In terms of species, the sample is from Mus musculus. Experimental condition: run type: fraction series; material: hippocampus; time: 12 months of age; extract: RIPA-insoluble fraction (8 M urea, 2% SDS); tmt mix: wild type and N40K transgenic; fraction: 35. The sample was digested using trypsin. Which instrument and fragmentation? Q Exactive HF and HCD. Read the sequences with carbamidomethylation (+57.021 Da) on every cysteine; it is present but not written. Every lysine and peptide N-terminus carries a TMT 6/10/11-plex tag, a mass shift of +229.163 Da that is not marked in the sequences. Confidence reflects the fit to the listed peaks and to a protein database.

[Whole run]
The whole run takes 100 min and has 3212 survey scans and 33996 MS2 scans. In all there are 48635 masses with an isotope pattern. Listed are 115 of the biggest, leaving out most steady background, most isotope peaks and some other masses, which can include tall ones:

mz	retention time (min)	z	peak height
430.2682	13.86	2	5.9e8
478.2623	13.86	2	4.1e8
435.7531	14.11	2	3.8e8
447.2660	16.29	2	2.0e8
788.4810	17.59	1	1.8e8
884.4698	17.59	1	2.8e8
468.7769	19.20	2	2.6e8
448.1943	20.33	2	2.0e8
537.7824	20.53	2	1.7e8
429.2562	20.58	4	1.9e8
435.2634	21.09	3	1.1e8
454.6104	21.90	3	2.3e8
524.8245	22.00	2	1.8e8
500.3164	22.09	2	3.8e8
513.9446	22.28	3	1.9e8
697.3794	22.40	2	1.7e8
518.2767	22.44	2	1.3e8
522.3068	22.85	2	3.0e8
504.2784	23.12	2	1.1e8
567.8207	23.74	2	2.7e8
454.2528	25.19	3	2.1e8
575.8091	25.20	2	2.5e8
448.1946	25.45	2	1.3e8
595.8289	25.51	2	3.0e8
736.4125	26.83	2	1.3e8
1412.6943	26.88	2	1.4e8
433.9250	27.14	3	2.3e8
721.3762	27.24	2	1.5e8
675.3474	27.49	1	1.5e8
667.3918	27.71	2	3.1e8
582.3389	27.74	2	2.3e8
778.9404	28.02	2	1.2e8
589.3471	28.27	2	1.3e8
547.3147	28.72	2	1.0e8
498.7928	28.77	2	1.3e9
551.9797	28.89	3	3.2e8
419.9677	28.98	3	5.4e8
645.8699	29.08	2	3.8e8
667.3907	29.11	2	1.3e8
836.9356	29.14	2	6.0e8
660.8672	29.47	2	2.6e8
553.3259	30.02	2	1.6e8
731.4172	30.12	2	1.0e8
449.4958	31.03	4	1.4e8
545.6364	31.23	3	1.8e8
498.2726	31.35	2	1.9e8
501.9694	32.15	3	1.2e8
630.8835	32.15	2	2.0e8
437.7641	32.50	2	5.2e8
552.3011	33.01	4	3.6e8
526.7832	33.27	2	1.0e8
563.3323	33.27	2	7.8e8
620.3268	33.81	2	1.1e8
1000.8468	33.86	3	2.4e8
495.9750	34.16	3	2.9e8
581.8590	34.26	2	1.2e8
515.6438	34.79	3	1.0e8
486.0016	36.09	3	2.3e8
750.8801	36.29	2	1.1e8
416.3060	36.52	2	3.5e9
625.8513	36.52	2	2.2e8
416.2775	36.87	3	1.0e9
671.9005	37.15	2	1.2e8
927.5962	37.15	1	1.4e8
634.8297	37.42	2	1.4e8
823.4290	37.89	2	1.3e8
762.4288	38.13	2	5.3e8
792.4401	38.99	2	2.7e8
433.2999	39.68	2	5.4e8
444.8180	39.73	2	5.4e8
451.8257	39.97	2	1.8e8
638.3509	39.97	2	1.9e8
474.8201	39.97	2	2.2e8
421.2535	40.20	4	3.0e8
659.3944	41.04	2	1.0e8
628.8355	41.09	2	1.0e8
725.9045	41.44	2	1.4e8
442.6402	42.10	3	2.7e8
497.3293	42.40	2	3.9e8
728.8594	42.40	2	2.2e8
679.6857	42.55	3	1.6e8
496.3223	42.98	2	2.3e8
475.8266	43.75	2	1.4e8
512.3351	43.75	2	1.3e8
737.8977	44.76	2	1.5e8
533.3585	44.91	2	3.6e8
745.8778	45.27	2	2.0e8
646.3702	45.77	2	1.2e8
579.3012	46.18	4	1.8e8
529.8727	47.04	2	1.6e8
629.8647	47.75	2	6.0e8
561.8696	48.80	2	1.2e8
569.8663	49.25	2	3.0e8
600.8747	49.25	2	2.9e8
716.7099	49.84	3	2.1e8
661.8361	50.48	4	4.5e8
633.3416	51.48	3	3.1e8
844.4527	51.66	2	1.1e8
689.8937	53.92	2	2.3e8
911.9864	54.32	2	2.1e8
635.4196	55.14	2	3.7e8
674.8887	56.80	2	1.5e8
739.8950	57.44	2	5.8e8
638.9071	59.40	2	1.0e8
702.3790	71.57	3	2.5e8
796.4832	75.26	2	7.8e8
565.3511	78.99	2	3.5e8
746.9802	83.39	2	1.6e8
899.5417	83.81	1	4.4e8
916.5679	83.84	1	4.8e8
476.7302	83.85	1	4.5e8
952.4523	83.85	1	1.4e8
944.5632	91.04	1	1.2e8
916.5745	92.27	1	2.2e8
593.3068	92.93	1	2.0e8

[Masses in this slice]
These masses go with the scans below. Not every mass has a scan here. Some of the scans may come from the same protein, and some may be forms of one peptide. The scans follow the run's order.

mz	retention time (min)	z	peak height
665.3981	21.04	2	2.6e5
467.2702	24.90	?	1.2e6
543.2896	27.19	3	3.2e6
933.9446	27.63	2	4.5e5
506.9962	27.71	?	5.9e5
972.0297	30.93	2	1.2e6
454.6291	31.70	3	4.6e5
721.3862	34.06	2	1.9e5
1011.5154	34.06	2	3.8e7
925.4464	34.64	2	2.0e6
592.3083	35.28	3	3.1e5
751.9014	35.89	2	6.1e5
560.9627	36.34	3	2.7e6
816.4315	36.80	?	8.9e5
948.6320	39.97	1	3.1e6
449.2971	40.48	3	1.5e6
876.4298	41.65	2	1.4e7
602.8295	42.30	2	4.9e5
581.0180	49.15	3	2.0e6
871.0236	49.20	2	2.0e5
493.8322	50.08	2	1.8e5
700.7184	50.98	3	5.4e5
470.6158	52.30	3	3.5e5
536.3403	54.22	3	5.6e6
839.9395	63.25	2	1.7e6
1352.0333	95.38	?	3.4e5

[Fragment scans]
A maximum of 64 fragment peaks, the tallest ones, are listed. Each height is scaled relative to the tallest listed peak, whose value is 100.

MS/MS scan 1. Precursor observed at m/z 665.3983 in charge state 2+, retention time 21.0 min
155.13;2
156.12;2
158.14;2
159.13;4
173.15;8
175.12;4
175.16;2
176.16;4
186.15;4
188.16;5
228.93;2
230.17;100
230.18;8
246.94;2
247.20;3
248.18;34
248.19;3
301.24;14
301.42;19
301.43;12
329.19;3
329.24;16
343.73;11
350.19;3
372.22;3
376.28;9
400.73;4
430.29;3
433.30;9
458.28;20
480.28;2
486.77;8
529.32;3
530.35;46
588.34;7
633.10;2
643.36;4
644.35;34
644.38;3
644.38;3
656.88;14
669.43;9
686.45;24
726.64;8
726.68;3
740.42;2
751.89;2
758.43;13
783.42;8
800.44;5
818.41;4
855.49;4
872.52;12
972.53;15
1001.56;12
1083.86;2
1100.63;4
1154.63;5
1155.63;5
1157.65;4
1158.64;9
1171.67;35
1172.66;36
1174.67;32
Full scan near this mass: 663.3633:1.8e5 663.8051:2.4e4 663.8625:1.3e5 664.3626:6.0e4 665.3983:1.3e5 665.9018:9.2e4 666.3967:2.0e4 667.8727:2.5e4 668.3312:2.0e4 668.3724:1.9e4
Fragment annotation: 230.17: tag ion, 301.24: a1, 329.24: b1, 343.73: y4^2+, 376.28: y1, 400.73: b5^2+, 430.29: a2, 433.30: y2, 458.28: b2, 529.32: b3, 530.35: y3, 644.35: b4, 656.88: p-17^2+, 669.43: y4-17, 686.45: y4, 783.42: b5-17, 800.44: b5, 855.49: y6-17, 872.52: y6, 1001.56: y7
Sequences that fit:
#1 VEADRPGK - 99%

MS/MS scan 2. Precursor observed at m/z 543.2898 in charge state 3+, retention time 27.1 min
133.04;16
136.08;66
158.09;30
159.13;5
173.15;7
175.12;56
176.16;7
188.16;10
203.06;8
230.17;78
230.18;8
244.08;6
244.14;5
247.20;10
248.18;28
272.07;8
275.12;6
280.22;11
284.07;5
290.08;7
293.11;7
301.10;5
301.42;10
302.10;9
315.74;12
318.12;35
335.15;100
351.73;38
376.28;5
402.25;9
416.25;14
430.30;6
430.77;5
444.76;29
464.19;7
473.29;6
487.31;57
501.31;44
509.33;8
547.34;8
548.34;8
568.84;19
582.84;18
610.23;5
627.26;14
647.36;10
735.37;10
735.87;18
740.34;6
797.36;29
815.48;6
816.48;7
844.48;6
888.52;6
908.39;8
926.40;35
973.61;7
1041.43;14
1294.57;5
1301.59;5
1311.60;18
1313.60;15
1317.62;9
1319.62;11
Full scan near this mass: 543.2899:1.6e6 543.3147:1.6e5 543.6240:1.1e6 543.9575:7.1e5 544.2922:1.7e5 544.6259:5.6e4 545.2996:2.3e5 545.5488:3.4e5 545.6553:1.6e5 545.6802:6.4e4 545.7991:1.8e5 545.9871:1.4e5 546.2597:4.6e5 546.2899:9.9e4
Fragment annotation: 133.04: imm(C(cam)), 136.08: imm(Y), 158.09: y1-17, 175.12: y1, 230.17: tag ion, 272.07: int(EC-18), 290.08: int(EC), 293.11: int(YE), 302.10: int(DEG), 318.12: y2-17, 335.15: y2, 351.73: b2^2+, 416.25: b3^2+, 444.76: b4^2+, 464.19: y3, 501.31: b5^2+, 582.84: b6^2+, 610.23: y4-17, 627.26: y4, 647.36: b7^2+, 740.34: y5, 797.36: y6, 888.52: b4, 908.39: y7-18, 926.40: y7, 1041.43: y8
Sequences that fit:
#1 KDEGLYECR - 99%

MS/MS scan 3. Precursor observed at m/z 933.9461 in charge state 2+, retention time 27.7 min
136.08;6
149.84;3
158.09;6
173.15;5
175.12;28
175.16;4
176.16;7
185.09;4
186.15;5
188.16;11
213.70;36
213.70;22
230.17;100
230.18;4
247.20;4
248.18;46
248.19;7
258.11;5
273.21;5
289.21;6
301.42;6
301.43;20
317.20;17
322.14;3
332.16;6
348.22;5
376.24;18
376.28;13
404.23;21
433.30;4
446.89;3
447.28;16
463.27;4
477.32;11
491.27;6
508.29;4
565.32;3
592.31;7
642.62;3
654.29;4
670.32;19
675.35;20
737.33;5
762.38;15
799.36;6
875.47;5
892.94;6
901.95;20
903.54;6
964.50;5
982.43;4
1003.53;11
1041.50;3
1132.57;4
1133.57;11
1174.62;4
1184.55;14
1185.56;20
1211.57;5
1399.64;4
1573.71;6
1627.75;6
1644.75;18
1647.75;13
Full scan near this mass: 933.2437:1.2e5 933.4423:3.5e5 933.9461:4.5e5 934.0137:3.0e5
Fragment annotation: 136.08: imm(Y), 158.09: y1-17, 175.12: y1, 230.17: tag ion, 289.21: a1, 317.20: b1, 322.14: int(YGT), 332.16: y3-17, 376.24: a2, 404.23: b2, 463.27: a3, 491.27: b3, 592.31: b4, 670.32: y6, 675.35: b5-64, 762.38: b6-64, 799.36: y7, 875.47: b7-64, 1003.53: b8-64, 1132.57: b9-64, 1133.57: b9-64 iso1
Sequences that fit:
#1 SSSTM[+15.9949]SLQEYGTSSR selected as M+1 - 98%

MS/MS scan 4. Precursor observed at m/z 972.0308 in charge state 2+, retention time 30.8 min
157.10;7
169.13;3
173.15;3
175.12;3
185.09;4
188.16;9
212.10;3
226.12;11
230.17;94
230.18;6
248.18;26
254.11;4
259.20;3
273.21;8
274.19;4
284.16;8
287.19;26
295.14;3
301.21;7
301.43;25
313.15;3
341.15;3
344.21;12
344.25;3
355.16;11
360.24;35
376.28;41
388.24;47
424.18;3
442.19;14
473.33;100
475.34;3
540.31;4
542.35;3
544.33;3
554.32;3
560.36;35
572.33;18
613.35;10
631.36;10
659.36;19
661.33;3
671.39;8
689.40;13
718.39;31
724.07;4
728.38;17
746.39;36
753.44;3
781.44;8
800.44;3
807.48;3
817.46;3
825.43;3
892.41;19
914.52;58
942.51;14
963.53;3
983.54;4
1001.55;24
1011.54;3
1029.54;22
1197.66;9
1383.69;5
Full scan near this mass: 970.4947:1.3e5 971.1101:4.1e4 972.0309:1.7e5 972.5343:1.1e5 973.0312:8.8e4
Fragment annotation: 157.10: int(PS-28), 185.09: int(PS), 226.12: int(PQ), 230.17: tag ion, 259.20: a1, 284.16: int(SPV), 287.19: b1, 295.14: int(SPQ-18), 313.15: int(SPQ), 355.16: int(PQE), 360.24: a2, 376.28: y1, 388.24: b2, 442.19: int(SPQE), 473.33: y2, 542.35: y3-18, 544.33: a4, 554.32: b4-18, 560.36: y3, 572.33: b4, 631.36: a5, 659.36: b5, 671.39: y4-18, 689.40: y4, 718.39: a6, 728.38: b6-18, 746.39: b6, 800.44: y5-17, 817.46: y5, 825.43: b7-18, 914.52: y6, 942.51: b8, 983.54: y7-18, 1001.55: y7, 1011.54: b9-18, 1029.54: b9, 1197.66: y9, 1383.69: b12
Sequences that fit:
#1 GTPSSSPVSPQESPK - 99%

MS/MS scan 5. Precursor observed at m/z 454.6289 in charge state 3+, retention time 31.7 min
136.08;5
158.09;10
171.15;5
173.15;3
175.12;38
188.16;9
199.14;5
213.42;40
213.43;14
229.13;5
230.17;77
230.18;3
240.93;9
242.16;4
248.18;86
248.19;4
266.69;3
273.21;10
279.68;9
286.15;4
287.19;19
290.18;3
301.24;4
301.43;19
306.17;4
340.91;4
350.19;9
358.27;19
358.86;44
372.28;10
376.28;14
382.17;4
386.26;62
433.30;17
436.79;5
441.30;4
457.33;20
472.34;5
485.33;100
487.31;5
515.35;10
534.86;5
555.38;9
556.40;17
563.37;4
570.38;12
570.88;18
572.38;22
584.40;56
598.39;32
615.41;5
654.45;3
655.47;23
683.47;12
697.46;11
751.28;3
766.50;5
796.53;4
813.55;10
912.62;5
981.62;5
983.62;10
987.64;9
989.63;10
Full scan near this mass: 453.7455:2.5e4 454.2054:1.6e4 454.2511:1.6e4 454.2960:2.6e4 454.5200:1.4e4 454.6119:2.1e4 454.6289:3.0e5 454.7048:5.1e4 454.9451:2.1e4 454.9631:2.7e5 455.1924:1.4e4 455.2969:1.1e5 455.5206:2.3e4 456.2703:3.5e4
Fragment annotation: 158.09: y1-17, 175.12: y1, 230.17: tag ion, 266.69: y2^2+, 287.19: b1, 358.27: a2, 386.26: b2, 433.30: p-64^3+, 457.33: a3, 485.33: b3, 515.35: y2-17, 556.40: a4, 584.40: b4, 615.41: y3-64, 655.47: a5, 683.47: b5, 766.50: b6-64, 813.55: y5-64, 912.62: y6-64
Sequences that fit:
#1 GVVVVM[+15.9949]KR - 99%

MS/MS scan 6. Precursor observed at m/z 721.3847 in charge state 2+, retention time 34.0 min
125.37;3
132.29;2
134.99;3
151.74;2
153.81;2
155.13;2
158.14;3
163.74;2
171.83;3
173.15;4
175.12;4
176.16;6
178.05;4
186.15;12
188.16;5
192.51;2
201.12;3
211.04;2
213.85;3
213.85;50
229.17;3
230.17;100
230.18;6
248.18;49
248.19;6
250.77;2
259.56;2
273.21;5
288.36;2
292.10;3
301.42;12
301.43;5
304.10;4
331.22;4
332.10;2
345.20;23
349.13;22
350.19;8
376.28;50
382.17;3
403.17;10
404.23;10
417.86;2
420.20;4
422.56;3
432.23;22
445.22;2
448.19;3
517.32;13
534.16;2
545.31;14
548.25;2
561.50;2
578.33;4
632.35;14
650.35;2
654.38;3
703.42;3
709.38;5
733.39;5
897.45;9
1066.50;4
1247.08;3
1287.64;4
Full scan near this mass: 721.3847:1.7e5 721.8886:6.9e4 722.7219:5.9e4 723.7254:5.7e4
Fragment annotation: 230.17: tag ion, 345.20: b1, 376.28: y1, 404.23: a2, 432.23: b2, 517.32: a3, 545.31: b3, 578.33: y3, 632.35: b4, 709.38: y4, 733.39: b5, 897.45: y6, 1066.50: b8
Sequences that fit:
#1 DSISTMSDK - 99%

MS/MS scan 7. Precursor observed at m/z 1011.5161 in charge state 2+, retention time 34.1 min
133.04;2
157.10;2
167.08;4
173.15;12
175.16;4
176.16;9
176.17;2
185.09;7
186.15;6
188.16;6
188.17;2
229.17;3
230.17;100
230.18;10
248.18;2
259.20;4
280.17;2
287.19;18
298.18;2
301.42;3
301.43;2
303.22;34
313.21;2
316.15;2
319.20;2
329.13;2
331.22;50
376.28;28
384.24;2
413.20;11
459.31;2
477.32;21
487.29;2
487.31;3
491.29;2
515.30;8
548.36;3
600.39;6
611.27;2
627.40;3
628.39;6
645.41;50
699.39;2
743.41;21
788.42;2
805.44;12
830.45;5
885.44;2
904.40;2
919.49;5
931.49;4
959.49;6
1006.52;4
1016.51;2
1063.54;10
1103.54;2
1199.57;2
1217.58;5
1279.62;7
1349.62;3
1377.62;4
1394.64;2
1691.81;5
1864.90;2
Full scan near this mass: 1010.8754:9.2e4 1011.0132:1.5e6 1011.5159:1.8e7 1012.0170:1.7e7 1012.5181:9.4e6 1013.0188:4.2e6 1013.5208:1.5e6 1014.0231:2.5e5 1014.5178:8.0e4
Fragment annotation: 133.04: imm(C(cam)), 157.10: int(PS-28), 167.08: int(PS-18), 185.09: int(PS), 230.17: tag ion, 280.17: int(PSL-18), 298.18: int(PSL), 303.22: a1, 316.15: int(SLD), 329.13: int(CPA), 331.22: b1, 376.28: y1, 413.20: int(PSLD), 459.31: y2-18, 477.32: y2, 487.31: a3, 515.30: b3, 548.36: y3, 600.39: a4, 627.40: y4-18, 628.39: b4, 645.41: y4, 743.41: b5, 788.42: y5-17, 805.44: y5, 830.45: b6, 919.49: y6, 931.49: a7, 959.49: b7, 1006.52: y7, 1016.51: b8, 1063.54: y8, 1103.54: b9, 1199.57: b10-18, 1217.58: b10, 1279.62: y10, 1349.62: a11, 1377.62: b11, 1394.64: y11, 1691.81: y14
Sequences that fit:
#1 TPSLDSEGSNCPATK - 99%

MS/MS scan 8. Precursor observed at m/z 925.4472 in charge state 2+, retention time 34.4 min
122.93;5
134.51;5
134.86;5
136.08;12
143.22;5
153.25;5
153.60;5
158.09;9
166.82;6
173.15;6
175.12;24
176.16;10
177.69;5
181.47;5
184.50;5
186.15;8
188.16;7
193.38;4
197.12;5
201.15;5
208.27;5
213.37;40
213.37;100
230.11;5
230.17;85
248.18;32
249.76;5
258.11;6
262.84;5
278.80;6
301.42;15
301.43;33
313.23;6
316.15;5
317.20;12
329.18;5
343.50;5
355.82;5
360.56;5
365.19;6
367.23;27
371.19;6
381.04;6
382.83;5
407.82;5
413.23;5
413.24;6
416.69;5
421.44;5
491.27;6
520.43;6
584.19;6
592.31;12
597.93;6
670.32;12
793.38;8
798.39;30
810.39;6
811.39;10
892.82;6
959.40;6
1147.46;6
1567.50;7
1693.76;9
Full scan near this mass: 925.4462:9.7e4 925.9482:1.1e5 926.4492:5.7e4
Fragment annotation: 136.08: imm(Y), 158.09: y1-17, 175.12: y1, 230.17: tag ion, 317.20: b1, 491.27: b3, 592.31: b4, 670.32: y6, 810.39: b6
Sequences that fit:
#1 SSSTMSLQEYGTSSR - 90%

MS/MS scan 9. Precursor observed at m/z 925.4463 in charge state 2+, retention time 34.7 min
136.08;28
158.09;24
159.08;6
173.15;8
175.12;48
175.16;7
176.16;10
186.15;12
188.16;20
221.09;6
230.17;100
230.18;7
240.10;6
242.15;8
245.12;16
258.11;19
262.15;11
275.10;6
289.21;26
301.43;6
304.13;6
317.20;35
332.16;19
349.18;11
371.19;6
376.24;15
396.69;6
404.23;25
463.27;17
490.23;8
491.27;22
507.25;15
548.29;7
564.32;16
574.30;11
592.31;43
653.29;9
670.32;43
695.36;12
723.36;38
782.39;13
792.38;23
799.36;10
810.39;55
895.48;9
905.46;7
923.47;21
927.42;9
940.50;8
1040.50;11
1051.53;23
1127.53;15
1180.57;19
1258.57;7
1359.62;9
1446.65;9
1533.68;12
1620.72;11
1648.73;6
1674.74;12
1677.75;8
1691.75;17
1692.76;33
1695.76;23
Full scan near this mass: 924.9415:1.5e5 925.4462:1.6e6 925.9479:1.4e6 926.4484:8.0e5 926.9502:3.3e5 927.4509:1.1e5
Same precursor as scan 8 and at about the same time. Shared peaks include scan 8's b1, b3, b4, b6, y1 and y6.
Fragment annotation: 136.08: imm(Y), 158.09: y1-17, 159.08: int(GT), 175.12: y1, 221.09: int(YG), 230.17: tag ion, 240.10: int(QE-18), 242.15: int(LQ), 245.12: y2-17, 258.11: int(QE), 262.15: y2, 289.21: a1, 317.20: b1, 332.16: y3-17, 349.18: y3, 371.19: int(LQE), 376.24: a2, 404.23: b2, 463.27: a3, 490.23: y5-17, 491.27: b3, 507.25: y5, 564.32: a4, 574.30: b4-18, 592.31: b4, 653.29: y6-17, 670.32: y6, 695.36: a5, 723.36: b5, 782.39: a6, 792.38: b6-18, 799.36: y7, 810.39: b6, 895.48: a7, 905.46: b7-18, 923.47: b7, 927.42: y8, 1040.50: y9, 1051.53: b8, 1127.53: y10, 1180.57: b9, 1258.57: y11, 1359.62: y12, 1446.65: y13, 1533.68: y14
Sequences that fit:
#1 SSSTMSLQEYGTSSR - 99%

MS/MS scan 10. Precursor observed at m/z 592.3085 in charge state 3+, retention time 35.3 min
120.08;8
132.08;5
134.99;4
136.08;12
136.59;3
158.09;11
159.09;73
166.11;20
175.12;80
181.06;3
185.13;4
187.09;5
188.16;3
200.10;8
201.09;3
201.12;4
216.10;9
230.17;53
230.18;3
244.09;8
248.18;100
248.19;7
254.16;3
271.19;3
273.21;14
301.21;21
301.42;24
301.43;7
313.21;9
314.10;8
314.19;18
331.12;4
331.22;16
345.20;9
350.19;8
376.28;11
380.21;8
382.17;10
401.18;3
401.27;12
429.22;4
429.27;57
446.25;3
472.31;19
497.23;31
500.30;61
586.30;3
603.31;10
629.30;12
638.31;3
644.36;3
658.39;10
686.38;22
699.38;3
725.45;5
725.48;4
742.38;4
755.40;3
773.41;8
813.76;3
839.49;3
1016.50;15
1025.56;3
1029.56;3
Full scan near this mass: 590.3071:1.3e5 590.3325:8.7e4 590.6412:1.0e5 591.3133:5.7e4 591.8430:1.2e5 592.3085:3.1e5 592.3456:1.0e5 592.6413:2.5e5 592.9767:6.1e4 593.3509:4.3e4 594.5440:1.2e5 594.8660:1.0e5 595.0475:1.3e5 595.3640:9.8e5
Fragment annotation: 158.09: y1-17, 159.09: imm(W), 166.11: y2^2+, 175.12: y1, 185.13: int(IA), 200.10: int(QA), 201.09: int(AE), 216.10: int(SQ), 230.17: tag ion, 244.09: int(QD), 273.21: a1, 301.21: b1, 313.21: y2-18, 314.19: y2-17, 331.12: int(SQD), 331.22: y2, 380.21: y6^2+, 401.18: int(EDR), 401.27: a2, 429.22: y3-17, 429.27: b2, 446.25: y3, 472.31: a3, 500.30: b3, 629.30: y5-17, 638.31: y10^2+, 658.39: a4, 686.38: b4, 742.38: y6-17, 755.40: b5-18, 773.41: b5, 1016.50: b7
Sequences that fit:
#1 AQAWSQDIAEDRR - 99%

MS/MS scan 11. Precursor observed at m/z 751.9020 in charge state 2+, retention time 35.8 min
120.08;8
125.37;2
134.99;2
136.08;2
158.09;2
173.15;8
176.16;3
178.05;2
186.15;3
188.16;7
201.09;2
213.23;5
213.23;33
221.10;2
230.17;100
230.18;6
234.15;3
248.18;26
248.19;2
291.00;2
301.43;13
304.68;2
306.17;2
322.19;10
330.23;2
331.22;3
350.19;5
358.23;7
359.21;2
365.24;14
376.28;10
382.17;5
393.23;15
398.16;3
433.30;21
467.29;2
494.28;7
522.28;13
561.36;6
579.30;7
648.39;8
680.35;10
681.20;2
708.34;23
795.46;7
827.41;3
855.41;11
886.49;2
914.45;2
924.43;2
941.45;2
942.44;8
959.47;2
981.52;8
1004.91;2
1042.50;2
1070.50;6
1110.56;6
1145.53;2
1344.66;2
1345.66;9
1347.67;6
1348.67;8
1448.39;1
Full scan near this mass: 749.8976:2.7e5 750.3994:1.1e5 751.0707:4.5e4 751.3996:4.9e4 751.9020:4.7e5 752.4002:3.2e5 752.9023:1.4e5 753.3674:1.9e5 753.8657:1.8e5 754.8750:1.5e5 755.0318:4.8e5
Fragment annotation: 120.08: imm(F), 136.08: imm(Y), 230.17: tag ion, 365.24: a1, 376.28: y1, 393.23: b1, 433.30: y2, 494.28: a2, 522.28: b2, 561.36: y3, 579.30: b3, 648.39: y4, 680.35: a4, 708.34: b4, 795.46: y5, 827.41: a5, 855.41: b5, 914.45: a6, 924.43: b6-18, 942.44: b6, 981.52: y7, 1042.50: a7, 1070.50: b7, 1110.56: y8
Sequences that fit:
#1 YEGEFSQGK - 99%

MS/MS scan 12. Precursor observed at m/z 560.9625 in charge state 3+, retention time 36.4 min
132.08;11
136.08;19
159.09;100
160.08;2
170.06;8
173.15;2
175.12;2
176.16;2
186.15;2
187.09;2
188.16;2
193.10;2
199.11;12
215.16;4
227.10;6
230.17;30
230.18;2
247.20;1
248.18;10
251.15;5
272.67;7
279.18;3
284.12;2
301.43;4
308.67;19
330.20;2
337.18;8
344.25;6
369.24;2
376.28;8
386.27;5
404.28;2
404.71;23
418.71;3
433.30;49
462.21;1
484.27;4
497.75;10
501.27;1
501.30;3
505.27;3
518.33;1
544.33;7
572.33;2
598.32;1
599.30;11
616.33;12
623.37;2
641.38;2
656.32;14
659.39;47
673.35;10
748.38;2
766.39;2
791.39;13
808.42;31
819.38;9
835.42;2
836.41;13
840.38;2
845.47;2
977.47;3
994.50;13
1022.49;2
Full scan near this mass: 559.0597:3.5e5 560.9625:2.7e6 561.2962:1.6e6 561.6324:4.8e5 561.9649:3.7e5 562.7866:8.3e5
Fragment annotation: 136.08: imm(Y), 159.09: imm(W), 199.11: int(PE-28), 227.10: int(PE), 230.17: tag ion, 251.15: b2^2+, 284.12: int(PEG), 308.67: b3^2+, 330.20: y4^2+, 337.18: b4^2+, 376.28: y1, 386.27: b1, 418.71: b5^2+, 433.30: y2, 484.27: b2-17, 501.30: b2, 544.33: y3-18, 598.32: b3-18, 599.30: b3-17, 616.33: b3, 641.38: y4-18, 656.32: b4-17, 659.39: y4, 673.35: b4, 808.42: a5, 819.38: b5-17, 836.41: b5, 845.47: y5, 994.50: a6, 1022.49: b6
Sequences that fit:
#1 RDDGYWPEGK - 99%

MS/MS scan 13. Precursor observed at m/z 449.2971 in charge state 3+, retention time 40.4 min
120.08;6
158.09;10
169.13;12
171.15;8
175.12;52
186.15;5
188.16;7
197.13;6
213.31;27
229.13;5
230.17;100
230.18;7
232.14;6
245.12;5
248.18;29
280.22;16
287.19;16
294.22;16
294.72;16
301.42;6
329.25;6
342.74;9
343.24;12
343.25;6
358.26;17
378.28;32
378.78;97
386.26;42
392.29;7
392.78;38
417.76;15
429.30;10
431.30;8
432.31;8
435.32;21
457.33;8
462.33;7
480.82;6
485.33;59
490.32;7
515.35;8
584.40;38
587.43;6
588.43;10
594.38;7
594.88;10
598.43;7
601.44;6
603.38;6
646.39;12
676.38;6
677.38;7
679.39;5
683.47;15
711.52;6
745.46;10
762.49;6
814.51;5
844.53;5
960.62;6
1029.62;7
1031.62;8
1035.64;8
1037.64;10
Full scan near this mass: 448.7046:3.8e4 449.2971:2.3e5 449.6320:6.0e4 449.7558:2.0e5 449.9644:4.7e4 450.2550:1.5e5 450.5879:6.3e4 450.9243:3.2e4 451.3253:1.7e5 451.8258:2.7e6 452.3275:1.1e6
Compared with scan 5, this peptide measures about 16.00 Da lighter. The peaks in common include that scan's b1, b2, b3, b4, b5 and y1.
Fragment annotation: 158.09: y1-17, 175.12: y1, 230.17: tag ion, 287.19: b1, 358.26: a2, 386.26: b2, 457.33: a3, 480.82: y6^2+, 485.33: b3, 515.35: y2-17, 584.40: b4, 646.39: y3-17, 683.47: b5, 745.46: y4-17, 762.49: y4, 814.51: b6, 844.53: y5-17, 960.62: y6
Sequences that fit:
#1 GVVVVMKR - 99%

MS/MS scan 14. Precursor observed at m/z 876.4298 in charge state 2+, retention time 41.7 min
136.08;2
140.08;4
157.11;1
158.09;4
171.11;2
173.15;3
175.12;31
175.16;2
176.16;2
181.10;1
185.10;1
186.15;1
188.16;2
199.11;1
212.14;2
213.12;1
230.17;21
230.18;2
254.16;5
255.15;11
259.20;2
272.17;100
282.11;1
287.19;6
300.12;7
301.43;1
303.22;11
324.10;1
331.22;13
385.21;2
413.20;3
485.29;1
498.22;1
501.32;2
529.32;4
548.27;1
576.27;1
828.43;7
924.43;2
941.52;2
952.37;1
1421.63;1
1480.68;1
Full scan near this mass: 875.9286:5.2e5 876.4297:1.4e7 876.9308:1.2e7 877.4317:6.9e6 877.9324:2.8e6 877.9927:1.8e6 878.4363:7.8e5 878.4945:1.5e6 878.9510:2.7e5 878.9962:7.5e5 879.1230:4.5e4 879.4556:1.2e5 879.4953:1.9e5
Fragment annotation: 136.08: imm(Y), 157.11: y1-18, 158.09: y1-17, 171.11: int(PT-28), 175.12: y1, 181.10: int(PT-18), 199.11: int(PT), 230.17: tag ion, 254.16: y2-18, 255.15: y2-17, 272.17: y2, 282.11: int(PSD-18), 300.12: int(PSD), 303.22: a1, 324.10: int(YC), 331.22: b1, 413.20: int(PSDL), 498.22: int(PTPSD), 501.32: a3, 529.32: b3, 576.27: int(PSDLY), 828.43: b6, 924.43: y7, 941.52: b7, 1421.63: y12, 1480.68: b11
Sequences that fit:
#1 TPTPSDLYCTDPR - 99%

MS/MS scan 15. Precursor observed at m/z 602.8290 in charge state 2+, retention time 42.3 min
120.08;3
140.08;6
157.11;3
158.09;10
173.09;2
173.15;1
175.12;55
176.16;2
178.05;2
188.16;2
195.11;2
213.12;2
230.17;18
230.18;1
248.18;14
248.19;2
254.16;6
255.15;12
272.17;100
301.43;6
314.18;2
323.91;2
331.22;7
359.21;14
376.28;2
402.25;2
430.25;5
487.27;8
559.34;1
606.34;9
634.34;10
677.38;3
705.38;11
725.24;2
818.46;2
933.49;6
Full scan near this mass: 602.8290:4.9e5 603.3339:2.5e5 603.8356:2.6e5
Fragment annotation: 120.08: imm(F), 157.11: y1-18, 158.09: y1-17, 175.12: y1, 230.17: tag ion, 254.16: y2-18, 255.15: y2-17, 272.17: y2, 331.22: a1, 359.21: b1, 402.25: a2, 430.25: b2, 487.27: b3, 606.34: a4, 634.34: b4, 677.38: a5, 705.38: b5, 818.46: b6, 933.49: b7
Sequences that fit:
#1 EAGFALDPR - 99%

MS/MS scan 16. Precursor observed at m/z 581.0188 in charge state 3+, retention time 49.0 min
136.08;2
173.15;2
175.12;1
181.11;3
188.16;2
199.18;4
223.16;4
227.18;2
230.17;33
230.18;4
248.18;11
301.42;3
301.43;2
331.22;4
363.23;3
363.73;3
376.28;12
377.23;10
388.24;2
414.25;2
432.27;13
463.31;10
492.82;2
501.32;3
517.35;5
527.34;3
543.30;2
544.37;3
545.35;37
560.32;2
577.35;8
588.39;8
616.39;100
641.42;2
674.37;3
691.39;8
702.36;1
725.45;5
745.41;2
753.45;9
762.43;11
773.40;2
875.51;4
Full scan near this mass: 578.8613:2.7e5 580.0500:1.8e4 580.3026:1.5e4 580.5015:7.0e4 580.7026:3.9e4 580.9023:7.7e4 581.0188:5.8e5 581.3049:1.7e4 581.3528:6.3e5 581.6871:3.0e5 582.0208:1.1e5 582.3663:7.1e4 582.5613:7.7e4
Fragment annotation: 199.18: int(II-28), 223.16: y2-18^2+, 227.18: int(II), 230.17: tag ion, 331.22: b1, 376.28: y1, 377.23: b5^2+, 414.25: b2-18, 432.27: b2, 463.31: y2, 517.35: a3, 527.34: b3-18, 545.35: b3, 560.32: y3-17, 577.35: y3, 588.39: a4, 616.39: b4, 674.37: y4-17, 691.39: y4, 725.45: a5, 745.41: y5-17, 753.45: b5, 762.43: y5, 875.51: y6
Sequences that fit:
#1 TTLAHIIANNSK - 99%

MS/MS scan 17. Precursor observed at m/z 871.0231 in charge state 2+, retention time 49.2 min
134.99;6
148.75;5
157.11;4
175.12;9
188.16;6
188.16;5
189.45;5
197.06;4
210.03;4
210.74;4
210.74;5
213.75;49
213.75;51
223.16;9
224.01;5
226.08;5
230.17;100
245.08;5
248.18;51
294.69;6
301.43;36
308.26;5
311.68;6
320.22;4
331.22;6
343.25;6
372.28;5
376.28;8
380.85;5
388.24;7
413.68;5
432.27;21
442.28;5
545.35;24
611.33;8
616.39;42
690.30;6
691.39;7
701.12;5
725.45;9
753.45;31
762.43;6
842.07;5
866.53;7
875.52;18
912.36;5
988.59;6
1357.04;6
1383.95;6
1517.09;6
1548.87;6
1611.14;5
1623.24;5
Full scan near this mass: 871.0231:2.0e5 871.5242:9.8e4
The same neutral mass as scan 16, in a different charge state and at about the same time. Shared peaks include that scan's b2, b3, b4, b5, y1, y4, y5 and y6.
Fragment annotation: 230.17: tag ion, 331.22: b1, 376.28: y1, 432.27: b2, 545.35: b3, 616.39: b4, 691.39: y4, 725.45: a5, 753.45: b5, 762.43: y5, 866.53: b6, 875.52: y6, 988.59: y7
Sequences that fit:
#1 TTLAHIIANNSK - 99%

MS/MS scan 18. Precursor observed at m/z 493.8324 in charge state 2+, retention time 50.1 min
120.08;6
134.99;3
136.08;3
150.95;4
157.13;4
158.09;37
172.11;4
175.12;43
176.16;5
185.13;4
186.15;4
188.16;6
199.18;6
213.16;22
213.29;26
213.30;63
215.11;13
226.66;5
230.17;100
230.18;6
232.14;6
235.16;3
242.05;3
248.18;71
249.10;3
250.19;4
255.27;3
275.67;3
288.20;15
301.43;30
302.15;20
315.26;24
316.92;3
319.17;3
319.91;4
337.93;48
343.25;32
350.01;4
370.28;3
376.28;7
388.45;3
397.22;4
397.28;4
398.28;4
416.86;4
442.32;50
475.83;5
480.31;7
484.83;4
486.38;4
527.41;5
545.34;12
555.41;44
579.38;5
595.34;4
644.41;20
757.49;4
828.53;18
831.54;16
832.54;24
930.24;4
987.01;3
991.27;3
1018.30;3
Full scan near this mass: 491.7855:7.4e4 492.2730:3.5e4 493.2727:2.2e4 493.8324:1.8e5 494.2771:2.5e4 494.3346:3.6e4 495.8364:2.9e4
Fragment annotation: 158.09: y1-17, 175.12: y1, 215.11: y2-17, 230.17: tag ion, 232.14: y2, 302.15: y3-17, 315.26: a1, 319.17: y3, 343.25: b1, 442.32: b2, 484.83: p-18^2+, 527.41: a3, 545.34: y5, 555.41: b3, 644.41: y6
Sequences that fit:
#1 IVLISGR - 40%
#2 LVILSGR - 40%

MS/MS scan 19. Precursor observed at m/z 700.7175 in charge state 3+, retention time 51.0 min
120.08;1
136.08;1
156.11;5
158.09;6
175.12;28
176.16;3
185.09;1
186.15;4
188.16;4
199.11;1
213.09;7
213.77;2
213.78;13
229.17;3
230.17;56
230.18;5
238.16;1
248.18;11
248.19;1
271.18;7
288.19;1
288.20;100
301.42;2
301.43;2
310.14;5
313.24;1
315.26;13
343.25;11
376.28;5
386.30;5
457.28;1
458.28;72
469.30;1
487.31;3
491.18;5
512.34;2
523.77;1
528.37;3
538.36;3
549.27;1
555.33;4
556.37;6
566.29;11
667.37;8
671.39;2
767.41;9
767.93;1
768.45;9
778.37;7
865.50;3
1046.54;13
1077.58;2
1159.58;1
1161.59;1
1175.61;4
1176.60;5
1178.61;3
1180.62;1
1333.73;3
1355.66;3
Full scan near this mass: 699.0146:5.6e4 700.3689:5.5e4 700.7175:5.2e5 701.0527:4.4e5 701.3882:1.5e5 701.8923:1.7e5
Fragment annotation: 136.08: imm(Y), 158.09: y1-17, 175.12: y1, 185.09: int(DP-28), 199.11: int(PT), 213.09: int(DP), 230.17: tag ion, 271.18: y2-17, 288.20: y2, 310.14: int(DPP), 315.26: a1, 343.25: b1, 458.28: b2, 491.18: int(PDYD), 538.36: int(PTK-18), 549.27: y4-17, 555.33: b3, 556.37: int(PTK), 566.29: y4, 667.37: y9^2+, 671.39: int(DPTK), 767.41: b5, 767.93: b10^2+, 768.45: int(PDPTK), 778.37: y6, 865.50: int(PPDPTK), 1333.73: y9
Sequences that fit:
#1 IDPPDPTKPDYDIR - 99%

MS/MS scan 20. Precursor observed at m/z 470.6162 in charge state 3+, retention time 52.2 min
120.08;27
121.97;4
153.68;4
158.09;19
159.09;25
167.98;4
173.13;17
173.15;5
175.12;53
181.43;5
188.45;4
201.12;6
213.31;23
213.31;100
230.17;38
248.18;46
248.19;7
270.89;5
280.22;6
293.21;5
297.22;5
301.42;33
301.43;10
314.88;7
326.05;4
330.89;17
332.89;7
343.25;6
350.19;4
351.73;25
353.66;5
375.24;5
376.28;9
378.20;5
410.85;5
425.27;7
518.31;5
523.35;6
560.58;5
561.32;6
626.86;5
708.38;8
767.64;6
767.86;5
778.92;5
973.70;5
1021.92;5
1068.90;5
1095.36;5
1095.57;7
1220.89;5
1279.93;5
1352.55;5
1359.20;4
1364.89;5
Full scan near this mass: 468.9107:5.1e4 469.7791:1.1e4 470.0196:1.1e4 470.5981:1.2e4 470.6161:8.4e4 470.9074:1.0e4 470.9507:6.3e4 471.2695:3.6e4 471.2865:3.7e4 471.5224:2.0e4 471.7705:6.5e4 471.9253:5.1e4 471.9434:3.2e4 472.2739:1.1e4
Fragment annotation: 120.08: imm(F), 158.09: y1-17, 159.09: imm(W), 175.12: y1, 230.17: tag ion, 351.73: b2^2+, 375.24: y3, 425.27: b3^2+, 518.31: b4^2+, 561.32: y4, 708.38: y5
Sequences that fit:
#1 KDFWSIR - 90%

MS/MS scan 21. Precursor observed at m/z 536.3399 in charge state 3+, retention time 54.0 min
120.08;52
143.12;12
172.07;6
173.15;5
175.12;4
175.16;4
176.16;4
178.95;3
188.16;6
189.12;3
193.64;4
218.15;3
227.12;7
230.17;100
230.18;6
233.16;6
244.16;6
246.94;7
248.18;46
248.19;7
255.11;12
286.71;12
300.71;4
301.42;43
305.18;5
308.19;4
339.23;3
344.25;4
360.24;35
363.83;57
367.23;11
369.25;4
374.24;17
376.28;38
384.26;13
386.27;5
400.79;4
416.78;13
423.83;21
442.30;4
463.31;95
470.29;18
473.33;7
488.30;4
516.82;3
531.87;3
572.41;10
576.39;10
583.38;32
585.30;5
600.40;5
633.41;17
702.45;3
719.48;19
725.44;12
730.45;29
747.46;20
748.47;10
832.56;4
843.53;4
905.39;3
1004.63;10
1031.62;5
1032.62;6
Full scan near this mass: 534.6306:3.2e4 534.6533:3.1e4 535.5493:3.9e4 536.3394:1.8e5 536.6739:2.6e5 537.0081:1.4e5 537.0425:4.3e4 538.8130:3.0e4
Fragment annotation: 120.08: imm(F), 193.64: b1^2+, 230.17: tag ion, 244.16: b2^2+, 300.71: b3^2+, 374.24: b4^2+, 376.28: y1, 386.27: b1, 463.31: y2, 470.29: b2-17, 572.41: a3, 576.39: y3, 583.38: b3-17, 600.40: b3, 633.41: y4, 730.45: b4-17, 747.46: y5, 843.53: b5-17, 1031.62: b7, 1032.62: b7 iso1
Sequences that fit:
#1 RTLFINGISK - 99%

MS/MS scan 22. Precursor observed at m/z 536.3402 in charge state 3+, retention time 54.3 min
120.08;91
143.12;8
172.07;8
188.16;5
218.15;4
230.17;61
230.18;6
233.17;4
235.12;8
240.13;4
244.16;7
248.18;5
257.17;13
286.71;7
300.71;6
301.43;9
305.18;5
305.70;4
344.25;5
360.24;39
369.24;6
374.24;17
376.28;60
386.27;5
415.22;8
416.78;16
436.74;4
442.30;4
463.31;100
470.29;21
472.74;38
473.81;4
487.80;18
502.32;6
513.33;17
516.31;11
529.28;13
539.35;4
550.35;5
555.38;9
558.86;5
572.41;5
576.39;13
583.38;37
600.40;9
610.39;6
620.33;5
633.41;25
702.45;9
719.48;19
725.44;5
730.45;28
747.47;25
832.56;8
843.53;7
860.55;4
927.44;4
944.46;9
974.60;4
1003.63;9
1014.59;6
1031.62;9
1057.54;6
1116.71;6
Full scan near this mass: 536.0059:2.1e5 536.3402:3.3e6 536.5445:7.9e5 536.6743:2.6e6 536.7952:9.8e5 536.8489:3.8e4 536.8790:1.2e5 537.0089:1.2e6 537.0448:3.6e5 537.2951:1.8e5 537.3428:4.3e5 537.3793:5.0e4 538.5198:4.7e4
The same precursor as scan 21 and at about the same time. Recurring here: that scan's b3, b3^2+, b4^2+, b7, y1, y2, y3 and y4.
Fragment annotation: 120.08: imm(F), 172.07: int(NG), 230.17: tag ion, 244.16: b2^2+, 300.71: b3^2+, 374.24: b4^2+, 376.28: y1, 386.27: b1, 463.31: y2, 470.29: b2-17, 487.80: b6^2+, 516.31: b7^2+, 572.41: a3, 576.39: y3, 583.38: b3-17, 600.40: b3, 633.41: y4, 719.48: a4, 730.45: b4-17, 747.47: b4, 832.56: a5, 843.53: b5-17, 860.55: b5, 974.60: b6, 1003.63: a7, 1014.59: b7-17, 1031.62: b7
Sequences that fit:
#1 RTLFINGISK - 99%

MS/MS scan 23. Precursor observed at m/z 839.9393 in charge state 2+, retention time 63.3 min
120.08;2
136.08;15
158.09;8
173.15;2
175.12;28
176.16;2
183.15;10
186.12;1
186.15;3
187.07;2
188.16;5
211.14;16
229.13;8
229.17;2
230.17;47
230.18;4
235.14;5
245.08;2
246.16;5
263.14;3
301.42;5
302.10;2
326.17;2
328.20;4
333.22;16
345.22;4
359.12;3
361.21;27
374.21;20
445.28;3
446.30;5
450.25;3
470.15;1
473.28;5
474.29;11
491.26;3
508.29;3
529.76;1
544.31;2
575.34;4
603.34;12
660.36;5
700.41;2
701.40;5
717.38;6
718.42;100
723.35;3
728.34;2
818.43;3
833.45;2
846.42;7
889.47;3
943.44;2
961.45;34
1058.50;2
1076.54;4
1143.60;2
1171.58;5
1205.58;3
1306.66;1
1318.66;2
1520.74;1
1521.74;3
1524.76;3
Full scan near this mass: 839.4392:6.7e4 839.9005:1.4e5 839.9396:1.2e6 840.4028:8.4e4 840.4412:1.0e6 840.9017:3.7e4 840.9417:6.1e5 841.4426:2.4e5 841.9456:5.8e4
Fragment annotation: 136.08: imm(Y), 158.09: y1-17, 175.12: y1, 183.15: int(PL-28), 187.07: int(EG), 211.14: int(PL), 229.13: y2-17, 230.17: tag ion, 235.14: int(YV-28), 245.08: int(ED), 246.16: y2, 263.14: int(YV), 302.10: int(GED), 326.17: int(DPL), 328.20: y3-17, 333.22: a1, 345.22: y3, 359.12: int(GGED), 361.21: b1, 374.21: int(PLY), 446.30: a2, 473.28: int(PLYV), 474.29: b2, 491.26: y4-17, 508.29: y4, 544.31: int(PLYVA), 575.34: a3, 603.34: b3, 660.36: b4, 701.40: y6-17, 717.38: b5, 718.42: y6, 818.43: a6, 833.45: y7, 846.42: b6, 943.44: b7-18, 961.45: b7, 1058.50: b8, 1076.54: y10, 1143.60: a9, 1171.58: b9, 1205.58: y11, 1318.66: y12
Sequences that fit:
#1 MLEGGEDPLYVAR - 99%

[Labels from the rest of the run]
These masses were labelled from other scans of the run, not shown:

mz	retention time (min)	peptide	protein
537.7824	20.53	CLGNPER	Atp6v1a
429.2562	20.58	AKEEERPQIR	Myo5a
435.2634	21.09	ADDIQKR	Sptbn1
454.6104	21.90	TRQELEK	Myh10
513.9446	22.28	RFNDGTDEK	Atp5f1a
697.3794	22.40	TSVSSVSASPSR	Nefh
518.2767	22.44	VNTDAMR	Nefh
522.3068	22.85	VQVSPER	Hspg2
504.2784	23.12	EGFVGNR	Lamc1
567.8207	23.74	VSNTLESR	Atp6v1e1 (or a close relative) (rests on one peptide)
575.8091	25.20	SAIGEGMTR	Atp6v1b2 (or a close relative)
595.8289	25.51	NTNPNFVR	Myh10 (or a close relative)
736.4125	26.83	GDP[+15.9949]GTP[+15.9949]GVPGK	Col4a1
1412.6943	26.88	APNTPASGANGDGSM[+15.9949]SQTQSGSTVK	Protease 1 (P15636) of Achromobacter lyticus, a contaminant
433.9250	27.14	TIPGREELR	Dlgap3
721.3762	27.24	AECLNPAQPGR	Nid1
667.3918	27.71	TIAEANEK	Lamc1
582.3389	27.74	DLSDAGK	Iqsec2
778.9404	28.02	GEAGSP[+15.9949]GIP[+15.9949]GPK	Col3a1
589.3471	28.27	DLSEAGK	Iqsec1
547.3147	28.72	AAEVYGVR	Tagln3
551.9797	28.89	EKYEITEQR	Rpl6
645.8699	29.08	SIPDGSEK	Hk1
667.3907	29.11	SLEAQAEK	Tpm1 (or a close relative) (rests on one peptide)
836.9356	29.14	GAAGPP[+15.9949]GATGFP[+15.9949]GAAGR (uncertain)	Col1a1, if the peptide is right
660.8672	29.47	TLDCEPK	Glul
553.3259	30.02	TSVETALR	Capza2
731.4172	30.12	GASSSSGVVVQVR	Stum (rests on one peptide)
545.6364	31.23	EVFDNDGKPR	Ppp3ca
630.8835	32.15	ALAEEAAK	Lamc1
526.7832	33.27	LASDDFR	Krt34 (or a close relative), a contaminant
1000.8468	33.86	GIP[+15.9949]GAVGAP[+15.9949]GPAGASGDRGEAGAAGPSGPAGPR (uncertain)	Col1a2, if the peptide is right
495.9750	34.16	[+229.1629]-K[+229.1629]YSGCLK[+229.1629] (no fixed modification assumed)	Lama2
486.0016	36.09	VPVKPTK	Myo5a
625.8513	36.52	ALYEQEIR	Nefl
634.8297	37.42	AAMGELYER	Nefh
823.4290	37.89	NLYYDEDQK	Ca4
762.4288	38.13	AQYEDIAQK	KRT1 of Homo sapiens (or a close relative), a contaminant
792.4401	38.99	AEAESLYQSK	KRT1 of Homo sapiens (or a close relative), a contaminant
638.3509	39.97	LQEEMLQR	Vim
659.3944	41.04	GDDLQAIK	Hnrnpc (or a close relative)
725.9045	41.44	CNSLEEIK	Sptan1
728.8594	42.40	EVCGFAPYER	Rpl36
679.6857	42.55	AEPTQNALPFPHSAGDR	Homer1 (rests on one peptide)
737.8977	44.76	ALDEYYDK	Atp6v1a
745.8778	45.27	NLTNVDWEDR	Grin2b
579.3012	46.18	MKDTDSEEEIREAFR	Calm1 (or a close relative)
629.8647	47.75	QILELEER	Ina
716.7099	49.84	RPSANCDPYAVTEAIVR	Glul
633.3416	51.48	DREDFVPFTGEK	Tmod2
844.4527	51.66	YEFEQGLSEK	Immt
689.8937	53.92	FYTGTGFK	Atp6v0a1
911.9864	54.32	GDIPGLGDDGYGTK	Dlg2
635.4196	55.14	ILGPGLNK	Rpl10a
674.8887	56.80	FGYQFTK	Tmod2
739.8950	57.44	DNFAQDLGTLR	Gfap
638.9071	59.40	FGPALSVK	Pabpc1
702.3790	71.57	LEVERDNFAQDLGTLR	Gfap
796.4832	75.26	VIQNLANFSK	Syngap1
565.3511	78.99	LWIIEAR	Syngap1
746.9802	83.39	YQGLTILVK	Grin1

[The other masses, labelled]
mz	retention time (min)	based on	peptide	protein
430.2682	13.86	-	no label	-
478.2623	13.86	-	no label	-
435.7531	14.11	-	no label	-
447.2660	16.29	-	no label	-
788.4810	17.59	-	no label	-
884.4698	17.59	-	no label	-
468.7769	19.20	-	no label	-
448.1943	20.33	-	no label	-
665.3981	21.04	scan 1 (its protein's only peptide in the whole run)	VEADRPGK	Rbmxl1 (or a close relative) (rests on one peptide)
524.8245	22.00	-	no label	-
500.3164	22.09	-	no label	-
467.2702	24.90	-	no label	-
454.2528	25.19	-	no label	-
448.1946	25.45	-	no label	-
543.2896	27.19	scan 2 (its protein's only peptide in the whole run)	KDEGLYECR	Vstm2a (rests on one peptide)
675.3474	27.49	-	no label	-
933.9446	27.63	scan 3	SSSTM[+15.9949]SLQEYGTSSR selected as M+1	Sorbs1
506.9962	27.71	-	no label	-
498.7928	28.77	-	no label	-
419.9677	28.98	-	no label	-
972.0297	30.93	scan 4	GTPSSSPVSPQESPK	Sorbs1
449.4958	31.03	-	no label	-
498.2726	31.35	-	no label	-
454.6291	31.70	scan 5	GVVVVM[+15.9949]KR	Rpl28
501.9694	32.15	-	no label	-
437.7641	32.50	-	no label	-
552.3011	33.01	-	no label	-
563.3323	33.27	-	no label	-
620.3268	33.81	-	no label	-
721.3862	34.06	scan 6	DSISTMSDK	Mospd2
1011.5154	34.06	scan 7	TPSLDSEGSNCPATK	Agrn
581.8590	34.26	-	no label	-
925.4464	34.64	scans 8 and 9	SSSTMSLQEYGTSSR	Sorbs1
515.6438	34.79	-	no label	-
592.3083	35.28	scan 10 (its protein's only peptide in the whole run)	AQAWSQDIAEDRR	Cul7 (rests on one peptide)
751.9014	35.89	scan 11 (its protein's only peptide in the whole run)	YEGEFSQGK	Morn4 (rests on one peptide)
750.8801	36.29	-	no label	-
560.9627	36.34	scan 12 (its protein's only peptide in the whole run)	RDDGYWPEGK	Safb2 (rests on one peptide)
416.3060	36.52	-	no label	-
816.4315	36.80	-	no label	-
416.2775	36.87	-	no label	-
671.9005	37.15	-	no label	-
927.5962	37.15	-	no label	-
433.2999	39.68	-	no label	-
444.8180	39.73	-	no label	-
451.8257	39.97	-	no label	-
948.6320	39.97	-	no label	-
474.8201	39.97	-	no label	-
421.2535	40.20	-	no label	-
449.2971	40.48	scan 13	GVVVVMKR	Rpl28
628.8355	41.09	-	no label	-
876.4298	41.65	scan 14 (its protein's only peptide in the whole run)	TPTPSDLYCTDPR	Ajm1 (rests on one peptide)
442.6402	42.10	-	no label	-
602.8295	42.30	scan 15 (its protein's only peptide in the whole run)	EAGFALDPR	Pcdh19 (rests on one peptide)
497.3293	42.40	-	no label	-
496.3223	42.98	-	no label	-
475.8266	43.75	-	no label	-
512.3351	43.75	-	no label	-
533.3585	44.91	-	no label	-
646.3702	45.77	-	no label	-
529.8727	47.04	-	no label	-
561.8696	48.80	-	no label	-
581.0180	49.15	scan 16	TTLAHIIANNSK	Wrnip1
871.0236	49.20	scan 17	TTLAHIIANNSK	Wrnip1
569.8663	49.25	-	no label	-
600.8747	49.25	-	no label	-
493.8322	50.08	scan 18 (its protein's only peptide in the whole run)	IVLISGR (only a guess)	Pkd1, if the peptide is right (rests on one peptide)
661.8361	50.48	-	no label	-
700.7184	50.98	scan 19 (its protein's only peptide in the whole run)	IDPPDPTKPDYDIR	Map2k7 (rests on one peptide)
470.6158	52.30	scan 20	KDFWSIR	Agrn
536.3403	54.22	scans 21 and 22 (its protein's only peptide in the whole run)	RTLFINGISK	Tmem63b (rests on one peptide)
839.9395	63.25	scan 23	MLEGGEDPLYVAR	Wrnip1
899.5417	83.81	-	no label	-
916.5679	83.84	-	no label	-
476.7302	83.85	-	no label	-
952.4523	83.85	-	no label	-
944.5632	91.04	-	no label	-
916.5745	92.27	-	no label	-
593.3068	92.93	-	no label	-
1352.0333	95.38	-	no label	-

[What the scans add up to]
- Scans 3, 4, 8 and 9: 2 peptides of Sorbin and SH3 domain-containing protein 1 (Sorbs1, Q62417). These scans cover residues 50-64 and 592-606 of its 1290 residues.
- Scans 7 and 20: 2 peptides of Agrin (Agrn, A2ASQ1). These scans cover residues 1002-1016 and 1068-1074 of its 1950 residues.
- Scans 16, 17 and 23: 2 peptides of ATPase WRNIP1 (Wrnip1, Q91XU0). These scans cover residues 270-281 and 520-532 of its 660 residues.